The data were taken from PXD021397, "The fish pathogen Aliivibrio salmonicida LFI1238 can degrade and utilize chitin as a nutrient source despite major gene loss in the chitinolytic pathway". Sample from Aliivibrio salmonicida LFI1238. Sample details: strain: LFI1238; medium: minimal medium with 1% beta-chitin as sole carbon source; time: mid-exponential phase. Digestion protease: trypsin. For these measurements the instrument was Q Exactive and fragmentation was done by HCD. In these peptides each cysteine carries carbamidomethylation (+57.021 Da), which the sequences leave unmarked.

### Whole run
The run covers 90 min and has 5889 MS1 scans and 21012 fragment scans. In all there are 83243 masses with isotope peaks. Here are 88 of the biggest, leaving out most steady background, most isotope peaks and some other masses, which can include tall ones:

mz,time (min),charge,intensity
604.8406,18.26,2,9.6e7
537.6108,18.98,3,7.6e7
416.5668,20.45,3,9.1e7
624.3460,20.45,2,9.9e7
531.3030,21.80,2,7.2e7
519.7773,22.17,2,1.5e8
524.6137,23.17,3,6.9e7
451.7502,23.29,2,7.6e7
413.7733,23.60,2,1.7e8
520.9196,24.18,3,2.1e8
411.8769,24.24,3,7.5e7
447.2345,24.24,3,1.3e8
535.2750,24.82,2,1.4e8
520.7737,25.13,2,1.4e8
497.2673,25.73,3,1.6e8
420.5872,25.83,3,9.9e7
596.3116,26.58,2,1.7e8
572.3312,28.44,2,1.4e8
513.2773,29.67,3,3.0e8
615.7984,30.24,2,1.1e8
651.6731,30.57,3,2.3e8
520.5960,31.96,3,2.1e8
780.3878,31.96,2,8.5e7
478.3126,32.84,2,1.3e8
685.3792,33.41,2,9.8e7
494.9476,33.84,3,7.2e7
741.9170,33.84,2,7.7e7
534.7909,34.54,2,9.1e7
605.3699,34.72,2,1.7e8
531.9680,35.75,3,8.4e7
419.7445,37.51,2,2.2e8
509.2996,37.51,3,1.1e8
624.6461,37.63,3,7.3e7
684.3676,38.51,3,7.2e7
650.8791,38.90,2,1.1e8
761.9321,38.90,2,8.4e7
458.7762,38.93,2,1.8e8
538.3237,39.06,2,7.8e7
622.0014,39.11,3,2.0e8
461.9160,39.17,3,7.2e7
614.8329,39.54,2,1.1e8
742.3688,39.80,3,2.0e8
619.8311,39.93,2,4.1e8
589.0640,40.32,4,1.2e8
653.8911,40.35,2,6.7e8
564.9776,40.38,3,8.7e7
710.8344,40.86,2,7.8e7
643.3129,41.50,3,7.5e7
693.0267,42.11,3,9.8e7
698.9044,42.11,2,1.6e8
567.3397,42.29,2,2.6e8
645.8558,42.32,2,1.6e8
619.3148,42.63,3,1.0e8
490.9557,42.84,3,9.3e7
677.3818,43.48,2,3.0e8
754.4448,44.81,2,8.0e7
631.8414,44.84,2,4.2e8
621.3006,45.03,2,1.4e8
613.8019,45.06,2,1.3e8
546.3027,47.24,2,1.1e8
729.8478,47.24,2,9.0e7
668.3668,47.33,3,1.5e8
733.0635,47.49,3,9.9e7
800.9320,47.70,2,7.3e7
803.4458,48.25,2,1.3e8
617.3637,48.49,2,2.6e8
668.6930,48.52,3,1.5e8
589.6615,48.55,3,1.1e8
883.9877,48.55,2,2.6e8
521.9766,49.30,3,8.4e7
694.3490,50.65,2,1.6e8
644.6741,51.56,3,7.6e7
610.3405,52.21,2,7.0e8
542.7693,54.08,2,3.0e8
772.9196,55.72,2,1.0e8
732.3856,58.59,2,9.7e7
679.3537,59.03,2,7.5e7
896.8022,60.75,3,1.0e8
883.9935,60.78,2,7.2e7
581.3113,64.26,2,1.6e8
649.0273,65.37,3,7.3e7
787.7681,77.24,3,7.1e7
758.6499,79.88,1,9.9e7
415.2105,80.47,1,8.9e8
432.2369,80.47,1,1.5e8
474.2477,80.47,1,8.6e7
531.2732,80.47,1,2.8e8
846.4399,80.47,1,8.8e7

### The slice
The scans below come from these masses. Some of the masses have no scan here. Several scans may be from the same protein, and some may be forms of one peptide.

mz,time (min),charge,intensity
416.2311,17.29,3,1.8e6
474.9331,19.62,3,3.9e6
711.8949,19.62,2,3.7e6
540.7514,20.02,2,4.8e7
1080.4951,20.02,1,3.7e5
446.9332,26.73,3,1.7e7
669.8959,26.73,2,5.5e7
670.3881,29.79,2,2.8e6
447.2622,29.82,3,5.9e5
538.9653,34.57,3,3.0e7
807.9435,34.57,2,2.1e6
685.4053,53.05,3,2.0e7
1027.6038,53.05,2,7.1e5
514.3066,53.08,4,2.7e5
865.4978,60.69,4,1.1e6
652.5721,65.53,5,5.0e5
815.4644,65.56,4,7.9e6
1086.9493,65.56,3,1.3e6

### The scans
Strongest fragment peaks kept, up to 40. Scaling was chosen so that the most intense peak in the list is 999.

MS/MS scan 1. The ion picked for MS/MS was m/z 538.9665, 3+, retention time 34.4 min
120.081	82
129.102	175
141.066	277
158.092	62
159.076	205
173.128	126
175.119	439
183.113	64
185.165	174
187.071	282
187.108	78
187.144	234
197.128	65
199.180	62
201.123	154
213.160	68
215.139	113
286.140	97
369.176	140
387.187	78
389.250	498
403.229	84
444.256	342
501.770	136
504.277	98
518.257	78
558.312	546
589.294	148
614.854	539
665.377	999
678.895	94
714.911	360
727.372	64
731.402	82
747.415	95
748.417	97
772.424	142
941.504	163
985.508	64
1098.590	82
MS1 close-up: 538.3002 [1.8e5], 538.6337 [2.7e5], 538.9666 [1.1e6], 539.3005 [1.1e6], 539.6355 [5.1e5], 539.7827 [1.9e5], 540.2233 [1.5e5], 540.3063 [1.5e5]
ID: ADVTILDRNLDTLR
How sure: confident, 99%
From: Alanine dehydrogenase (aladh, B6ENN0)
Explained peaks: [(158.092, "y1-NH3"), (159.076, "a2"), (173.128, "int VT-CO"), (175.119, "y1"), (183.113, "int VT-H2O"), (187.071, "b2"), (187.144, "int TI-CO"), (197.128, "int TI-H2O"), (201.123, "int VT"), (215.139, "int TI"), (286.140, "b3"), (369.176, "b4-H2O"), (387.187, "b4"), (389.250, "y3"), (444.256, "y7 2+"), (501.770, "y8 2+"), (504.277, "y4"), (558.312, "y9 2+"), (614.854, "y10 2+"), (665.377, "y11 2+"), (714.911, "y12 2+"), (731.402, "y6"), (772.424, "y13 2+"), (985.508, "y8-NH3"), (1098.590, "y9-NH3")]

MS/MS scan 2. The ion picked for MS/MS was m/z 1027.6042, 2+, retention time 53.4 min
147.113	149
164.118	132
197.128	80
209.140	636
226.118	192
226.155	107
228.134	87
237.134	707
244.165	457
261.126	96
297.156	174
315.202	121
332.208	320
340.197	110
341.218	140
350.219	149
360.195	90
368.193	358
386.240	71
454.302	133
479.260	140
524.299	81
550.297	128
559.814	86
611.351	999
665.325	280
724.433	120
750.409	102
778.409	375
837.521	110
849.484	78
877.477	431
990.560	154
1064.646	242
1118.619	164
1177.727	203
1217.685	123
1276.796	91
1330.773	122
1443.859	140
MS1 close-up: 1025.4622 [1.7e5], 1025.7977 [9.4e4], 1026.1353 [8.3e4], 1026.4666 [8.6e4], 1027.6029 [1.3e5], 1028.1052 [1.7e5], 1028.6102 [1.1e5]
ID: HVLEADLVIGAVLIPGAAAPK
How sure: confident, 99%
From: Alanine dehydrogenase (aladh, B6ENN0)
Explained peaks: [(147.113, "y1"), (209.140, "a2"), (226.118, "int PGA"), (226.155, "y2-H2O"), (228.134, "int GAV"), (237.134, "b2"), (244.165, "y2"), (297.156, "int PGAA"), (315.202, "y3"), (332.208, "b3-H2O"), (341.218, "int VIGA"), (350.219, "b3"), (368.193, "int PGAAA"), (386.240, "y4"), (479.260, "b4"), (524.299, "b10 2+"), (550.297, "b5"), (559.814, "b11 2+"), (611.351, "y7"), (665.325, "b6"), (724.433, "y8"), (750.409, "a7"), (778.409, "b7"), (837.521, "y9"), (849.484, "a8"), (877.477, "b8"), (990.560, "b9"), (1064.646, "y12"), (1118.619, "b11"), (1177.727, "y13"), (1217.685, "b12"), (1276.796, "y14"), (1330.773, "b13"), (1443.859, "b14")]

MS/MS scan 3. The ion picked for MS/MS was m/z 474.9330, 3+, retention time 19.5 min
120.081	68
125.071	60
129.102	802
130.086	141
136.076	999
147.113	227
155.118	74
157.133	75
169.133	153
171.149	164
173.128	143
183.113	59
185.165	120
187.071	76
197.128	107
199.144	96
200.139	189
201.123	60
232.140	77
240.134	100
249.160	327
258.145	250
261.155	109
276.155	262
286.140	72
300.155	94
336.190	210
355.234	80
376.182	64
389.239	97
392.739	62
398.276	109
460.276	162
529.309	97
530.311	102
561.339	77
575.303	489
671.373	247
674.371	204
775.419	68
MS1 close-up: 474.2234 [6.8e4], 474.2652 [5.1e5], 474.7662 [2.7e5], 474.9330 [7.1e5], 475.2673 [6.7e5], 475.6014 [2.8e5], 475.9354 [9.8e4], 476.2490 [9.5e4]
ID: AKVVYSTVDAIEK
How sure: confident, 99%
From: Alanine dehydrogenase (aladh, B6ENN0)
Explained peaks: [(129.102, "y1-H2O"), (130.086, "y1-NH3"), (136.076, "imm Y"), (147.113, "y1"), (171.149, "int VV-CO"), (173.128, "int TV-CO"), (183.113, "b2-NH3"), (187.071, "int DA"), (199.144, "int VV"), (200.139, "b2"), (201.123, "int TV"), (258.145, "y2-H2O"), (276.155, "y2"), (286.140, "int VDA"), (300.155, "int DAI"), (389.239, "y3"), (398.276, "b4"), (460.276, "y4"), (561.339, "b5"), (575.303, "y5"), (674.371, "y6"), (775.419, "y7")]

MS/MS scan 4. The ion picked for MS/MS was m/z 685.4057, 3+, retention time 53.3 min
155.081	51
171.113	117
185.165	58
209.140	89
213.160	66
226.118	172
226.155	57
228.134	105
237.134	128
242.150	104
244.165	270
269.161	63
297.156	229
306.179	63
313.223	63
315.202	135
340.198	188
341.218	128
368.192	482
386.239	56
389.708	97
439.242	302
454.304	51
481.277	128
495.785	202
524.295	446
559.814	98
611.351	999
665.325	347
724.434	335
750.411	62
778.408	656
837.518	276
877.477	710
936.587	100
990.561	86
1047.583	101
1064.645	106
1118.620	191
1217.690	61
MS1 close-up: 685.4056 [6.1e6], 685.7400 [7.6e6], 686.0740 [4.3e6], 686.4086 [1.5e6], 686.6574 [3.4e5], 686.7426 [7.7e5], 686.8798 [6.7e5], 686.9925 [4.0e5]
The same neutral mass as scan 2, in a different charge state and at about the same time. The peaks in common include that scan's b12, y2, y3, y4, y7, y8, y9 and y12.
ID: HVLEADLVIGAVLIPGAAAPK
How sure: confident, 99%
From: Alanine dehydrogenase (aladh, B6ENN0)
Explained peaks: [(155.081, "int PG"), (171.113, "int IG"), (185.165, "int VL-CO"), (209.140, "a2"), (213.160, "int VL"), (226.118, "int PGA"), (226.155, "y2-H2O"), (228.134, "int GAV"), (237.134, "b2"), (242.150, "int IGA"), (244.165, "y2"), (297.156, "int PGAA"), (306.179, "y7 2+"), (315.202, "y3"), (341.218, "int VIGA"), (368.192, "int PGAAA"), (386.239, "y4"), (389.708, "b7 2+"), (439.242, "b8 2+"), (495.785, "b9 2+"), (524.295, "b10 2+"), (559.814, "b11 2+"), (611.351, "y7"), (665.325, "b6"), (724.434, "y8"), (750.411, "a7"), (778.408, "b7"), (837.518, "y9"), (877.477, "b8"), (936.587, "y10"), (990.561, "b9"), (1047.583, "b10"), (1064.645, "y12"), (1118.620, "b11"), (1217.690, "b12")]

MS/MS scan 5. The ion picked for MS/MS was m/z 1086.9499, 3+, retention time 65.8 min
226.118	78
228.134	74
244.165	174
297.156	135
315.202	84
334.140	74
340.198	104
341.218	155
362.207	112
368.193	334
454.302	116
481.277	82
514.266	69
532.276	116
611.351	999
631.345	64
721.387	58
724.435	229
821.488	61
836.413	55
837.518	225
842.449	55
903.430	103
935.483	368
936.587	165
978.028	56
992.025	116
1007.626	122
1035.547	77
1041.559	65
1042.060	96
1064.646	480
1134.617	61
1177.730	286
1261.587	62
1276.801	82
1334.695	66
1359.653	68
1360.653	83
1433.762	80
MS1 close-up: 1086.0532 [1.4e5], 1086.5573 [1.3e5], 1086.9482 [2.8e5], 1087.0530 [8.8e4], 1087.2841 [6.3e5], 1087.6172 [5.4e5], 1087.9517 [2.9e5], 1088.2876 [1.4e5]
Compared with scan 4, the neutral mass is about 1204.63 Da heavier. Recurring here: scan 4's y2, y3, y7, y8, y9, y10 and y12. Shifted by that mass, divided by the ion's charge: scan 4's b7 2+ to 992.025 (b18 2+ here), b8 2+ to 1041.559 (b19 2+ here).
ID: VVYSTVDAIEKHVLEADLVIGAVLIPGAAAPK
How sure: fairly confident, 90%
From: Alanine dehydrogenase (aladh, B6ENN0)
Explained peaks: [(226.118, "int PGA"), (228.134, "int GAV"), (244.165, "y2"), (297.156, "int PGAA"), (315.202, "y3"), (341.218, "int VIGA"), (362.207, "b3"), (368.193, "int PGAAA"), (532.276, "b5-H2O"), (611.351, "y7"), (631.345, "b6-H2O"), (721.387, "b13 2+"), (724.435, "y8"), (837.518, "y9"), (842.449, "b15 2+"), (935.483, "b17 2+"), (936.587, "y10"), (992.025, "b18 2+"), (1007.626, "y11"), (1041.559, "b19 2+"), (1042.060, "b19 2+ 13C"), (1064.646, "y12"), (1177.730, "y13"), (1276.801, "y14")]

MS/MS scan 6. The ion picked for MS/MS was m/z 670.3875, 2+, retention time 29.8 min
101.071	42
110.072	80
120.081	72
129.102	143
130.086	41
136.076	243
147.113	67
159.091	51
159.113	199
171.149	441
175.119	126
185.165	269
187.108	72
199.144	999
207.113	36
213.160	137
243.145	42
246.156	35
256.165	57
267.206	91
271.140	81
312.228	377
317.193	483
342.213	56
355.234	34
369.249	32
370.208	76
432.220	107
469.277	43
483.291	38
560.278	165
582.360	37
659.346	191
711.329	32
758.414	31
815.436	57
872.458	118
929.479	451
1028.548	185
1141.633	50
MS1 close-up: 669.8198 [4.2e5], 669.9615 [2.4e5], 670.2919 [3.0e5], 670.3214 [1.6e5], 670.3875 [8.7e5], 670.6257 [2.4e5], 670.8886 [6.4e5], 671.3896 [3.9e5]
ID: VVIVGGGVVGAN(deam)AAR
How sure: confident, 99%
From: Alanine dehydrogenase (aladh, B6ENN0)
Explained peaks: [(171.149, "a2"), (175.119, "y1"), (185.165, "int VI-CO"), (199.144, "b2"), (213.160, "int VI"), (246.156, "y2"), (256.165, "int GVV"), (271.140, "int VGGG"), (312.228, "b3"), (317.193, "y3"), (369.249, "int VIVG"), (432.220, "y4"), (560.278, "y6"), (582.360, "b7"), (659.346, "y7"), (758.414, "y8"), (815.436, "y9"), (872.458, "y10"), (929.479, "y11"), (1028.548, "y12"), (1141.633, "y13")]

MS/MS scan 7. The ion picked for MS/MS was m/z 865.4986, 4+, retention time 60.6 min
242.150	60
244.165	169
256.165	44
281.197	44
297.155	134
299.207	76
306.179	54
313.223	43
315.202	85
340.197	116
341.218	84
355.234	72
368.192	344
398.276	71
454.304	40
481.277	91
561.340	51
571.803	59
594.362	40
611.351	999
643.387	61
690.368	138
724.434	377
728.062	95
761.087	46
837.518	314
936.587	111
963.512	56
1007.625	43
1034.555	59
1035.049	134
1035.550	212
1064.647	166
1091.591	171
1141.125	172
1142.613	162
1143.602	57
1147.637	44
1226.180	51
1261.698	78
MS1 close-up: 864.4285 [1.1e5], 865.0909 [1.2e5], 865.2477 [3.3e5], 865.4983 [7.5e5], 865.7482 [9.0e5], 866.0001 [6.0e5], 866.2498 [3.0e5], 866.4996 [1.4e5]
ID: AKVVYSTVDAIEKHVLEADLVIGAVLIPGAAAPK as its M+1 isotope
How sure: confident, 99%
From: Alanine dehydrogenase (aladh, B6ENN0)
Explained peaks: [(242.150, "int IGA"), (244.165, "y2"), (281.197, "b3-H2O"), (297.155, "int PGAA"), (299.207, "b3"), (306.179, "y7 2+"), (315.202, "y3"), (341.218, "int VIGA"), (368.192, "int PGAAA"), (398.276, "b4"), (561.340, "b5"), (611.351, "y7"), (690.368, "b19 3+"), (724.434, "y8"), (728.062, "b20 3+"), (761.087, "b21 3+"), (837.518, "y9"), (936.587, "y10"), (963.512, "b9"), (1007.625, "y11"), (1034.555, "b10"), (1035.049, "b19 2+"), (1035.550, "b19 2+ 13C"), (1064.647, "y12"), (1091.591, "b20 2+"), (1141.125, "b21 2+"), (1147.637, "b11"), (1226.180, "b23 2+"), (1261.698, "b24 2+")]

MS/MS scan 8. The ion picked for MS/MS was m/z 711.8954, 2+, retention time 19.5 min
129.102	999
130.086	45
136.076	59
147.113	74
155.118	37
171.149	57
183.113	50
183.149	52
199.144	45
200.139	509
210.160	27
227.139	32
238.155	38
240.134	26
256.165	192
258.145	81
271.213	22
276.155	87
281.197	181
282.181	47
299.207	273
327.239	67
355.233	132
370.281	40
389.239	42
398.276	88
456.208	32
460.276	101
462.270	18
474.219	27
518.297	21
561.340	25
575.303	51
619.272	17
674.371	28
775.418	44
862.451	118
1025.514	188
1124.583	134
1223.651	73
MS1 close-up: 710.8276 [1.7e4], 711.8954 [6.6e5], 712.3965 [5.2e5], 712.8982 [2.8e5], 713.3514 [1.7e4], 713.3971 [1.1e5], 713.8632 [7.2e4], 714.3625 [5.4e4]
The same neutral mass as scan 3, in a different charge state and at about the same time. The peaks in common include scan 3's b5, y1, y2, y3, y4, y5, y6 and y7.
ID: AKVVYSTVDAIEK
How sure: confident, 99%
From: Alanine dehydrogenase (aladh, B6ENN0)
Explained peaks: [(129.102, "y1-H2O"), (130.086, "y1-NH3"), (136.076, "imm Y"), (147.113, "y1"), (171.149, "int VV-CO"), (183.113, "b2-NH3"), (199.144, "int VV"), (200.139, "b2"), (258.145, "y2-H2O"), (271.213, "a3"), (276.155, "y2"), (281.197, "b3-H2O"), (282.181, "b3-NH3"), (299.207, "b3"), (327.239, "int KVV"), (370.281, "a4"), (389.239, "y3"), (398.276, "b4"), (460.276, "y4"), (561.340, "b5"), (575.303, "y5"), (674.371, "y6"), (775.418, "y7"), (862.451, "y8"), (1025.514, "y9"), (1124.583, "y10"), (1223.651, "y11")]

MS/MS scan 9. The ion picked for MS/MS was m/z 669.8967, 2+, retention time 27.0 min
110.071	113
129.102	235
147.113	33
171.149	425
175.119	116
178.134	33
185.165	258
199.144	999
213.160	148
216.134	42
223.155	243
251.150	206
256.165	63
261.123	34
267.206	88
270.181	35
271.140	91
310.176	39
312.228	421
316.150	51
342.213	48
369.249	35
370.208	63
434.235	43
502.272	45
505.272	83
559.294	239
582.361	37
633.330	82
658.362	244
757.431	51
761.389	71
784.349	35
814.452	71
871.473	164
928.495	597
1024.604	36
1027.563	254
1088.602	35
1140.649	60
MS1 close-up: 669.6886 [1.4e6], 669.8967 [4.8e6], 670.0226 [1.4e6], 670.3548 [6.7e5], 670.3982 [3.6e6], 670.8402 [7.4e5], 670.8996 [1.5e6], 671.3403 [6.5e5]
Compared with scan 6, this peptide measures about 0.98 Da lighter. The peaks in common include that scan's b2, b3, b7 and y1. Moved by the same mass: that scan's y6 to 559.294, y7 to 658.362, y8 to 757.431, y9 to 814.452, y10 to 871.473.
ID: VVIVGGGVVGANAAR
How sure: confident, 99%
From: Alanine dehydrogenase (aladh, B6ENN0)
Explained peaks: [(171.149, "a2"), (175.119, "y1"), (185.165, "int VI-CO"), (199.144, "b2"), (213.160, "int VI"), (256.165, "int GVV"), (270.181, "int IVG"), (271.140, "int VGGG"), (312.228, "b3"), (369.249, "int VIVG"), (502.272, "y5"), (559.294, "y6"), (582.361, "b7"), (658.362, "y7"), (757.431, "y8"), (814.452, "y9"), (871.473, "y10"), (928.495, "y11"), (1027.563, "y12"), (1140.649, "y13")]

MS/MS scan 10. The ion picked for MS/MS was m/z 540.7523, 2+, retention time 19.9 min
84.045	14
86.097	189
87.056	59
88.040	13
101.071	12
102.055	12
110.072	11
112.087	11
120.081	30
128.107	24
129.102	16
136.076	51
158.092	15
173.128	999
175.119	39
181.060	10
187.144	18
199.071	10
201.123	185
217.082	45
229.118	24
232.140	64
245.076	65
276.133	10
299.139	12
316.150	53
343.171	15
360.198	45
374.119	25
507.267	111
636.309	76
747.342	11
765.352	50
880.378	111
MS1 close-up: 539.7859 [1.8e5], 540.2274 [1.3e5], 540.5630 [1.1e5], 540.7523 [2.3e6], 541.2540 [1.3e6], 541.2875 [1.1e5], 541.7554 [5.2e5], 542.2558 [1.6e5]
ID: SLDEEFQGR
How sure: confident, 99%
From: Alanine dehydrogenase (aladh, B6ENN0)
Explained peaks: [(84.045, "imm E-H2O"), (86.097, "imm L/I"), (88.040, "imm D"), (101.071, "imm Q"), (102.055, "imm E"), (112.087, "imm R-NH3"), (120.081, "imm F"), (158.092, "y1-NH3"), (173.128, "a2"), (175.119, "y1"), (201.123, "b2"), (217.082, "int DE-CO"), (229.118, "int LD"), (232.140, "y2"), (245.076, "int DE"), (276.133, "int FQ"), (316.150, "b3"), (343.171, "y3-NH3"), (360.198, "y3"), (374.119, "int DEE"), (507.267, "y4"), (636.309, "y5"), (747.342, "y6-H2O"), (765.352, "y6"), (880.378, "y7")]

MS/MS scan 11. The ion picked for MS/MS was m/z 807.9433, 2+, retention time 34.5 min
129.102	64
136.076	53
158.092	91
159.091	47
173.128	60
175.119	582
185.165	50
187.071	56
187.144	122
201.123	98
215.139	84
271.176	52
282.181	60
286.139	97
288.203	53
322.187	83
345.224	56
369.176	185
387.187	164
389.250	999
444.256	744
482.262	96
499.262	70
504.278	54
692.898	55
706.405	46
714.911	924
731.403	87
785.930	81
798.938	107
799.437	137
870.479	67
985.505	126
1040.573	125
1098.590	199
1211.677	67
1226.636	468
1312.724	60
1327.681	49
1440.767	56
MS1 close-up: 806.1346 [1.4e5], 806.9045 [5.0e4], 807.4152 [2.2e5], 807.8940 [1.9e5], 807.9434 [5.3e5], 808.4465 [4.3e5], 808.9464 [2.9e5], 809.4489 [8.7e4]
The same neutral mass as scan 1, at another charge and at about the same time. Shared peaks include scan 1's b3, b4, y1, y3, y4, y6, y7 2+ and y12 2+.
ID: ADVTILDRNLDTLR
How sure: confident, 99%
From: Alanine dehydrogenase (aladh, B6ENN0)
Explained peaks: [(158.092, "y1-NH3"), (173.128, "int VT-CO"), (175.119, "y1"), (187.071, "b2"), (187.144, "int TI-CO"), (201.123, "int VT"), (215.139, "int TI"), (271.176, "y2-NH3"), (286.139, "b3"), (288.203, "y2"), (369.176, "b4-H2O"), (387.187, "b4"), (389.250, "y3"), (444.256, "y7 2+"), (482.262, "b5-H2O"), (499.262, "int LDRN"), (504.278, "y4"), (714.911, "y12 2+"), (731.403, "y6"), (798.938, "precursor-H2O 2+"), (799.437, "precursor-NH3 2+"), (870.479, "y7-NH3"), (985.505, "y8-NH3"), (1098.590, "y9-NH3"), (1211.677, "y10-NH3"), (1226.636, "b11"), (1312.724, "y11-NH3"), (1327.681, "b12"), (1440.767, "b13")]

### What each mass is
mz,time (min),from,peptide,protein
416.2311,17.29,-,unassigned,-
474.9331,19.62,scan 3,AKVVYSTVDAIEK,aladh
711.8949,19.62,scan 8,AKVVYSTVDAIEK,aladh
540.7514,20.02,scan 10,SLDEEFQGR,aladh
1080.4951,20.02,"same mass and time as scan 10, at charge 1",SLDEEFQGR,aladh
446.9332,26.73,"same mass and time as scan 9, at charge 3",VVIVGGGVVGANAAR,aladh
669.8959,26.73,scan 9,VVIVGGGVVGANAAR,aladh
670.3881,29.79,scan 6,VVIVGGGVVGAN(deam)AAR,aladh
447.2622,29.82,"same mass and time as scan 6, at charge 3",VVIVGGGVVGAN(deam)AAR,aladh
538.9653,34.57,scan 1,ADVTILDRNLDTLR,aladh
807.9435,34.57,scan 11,ADVTILDRNLDTLR,aladh
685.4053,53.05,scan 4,HVLEADLVIGAVLIPGAAAPK,aladh
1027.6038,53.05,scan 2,HVLEADLVIGAVLIPGAAAPK,aladh
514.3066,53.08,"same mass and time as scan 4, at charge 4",HVLEADLVIGAVLIPGAAAPK,aladh
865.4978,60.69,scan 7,AKVVYSTVDAIEKHVLEADLVIGAVLIPGAAAPK as its M+1 isotope,aladh
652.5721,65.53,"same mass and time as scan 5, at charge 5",VVYSTVDAIEKHVLEADLVIGAVLIPGAAAPK,aladh
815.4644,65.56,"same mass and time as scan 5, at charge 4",VVYSTVDAIEKHVLEADLVIGAVLIPGAAAPK,aladh
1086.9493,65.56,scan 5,VVYSTVDAIEKHVLEADLVIGAVLIPGAAAPK,aladh

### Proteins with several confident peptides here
- Scans 1, 2, 3, 4, 5, 6, 7, 8, 9, 10 and 11: 7 peptides of Alanine dehydrogenase (aladh, B6ENN0). These scans cover residues 171-185 and 192-248 of its 372 residues.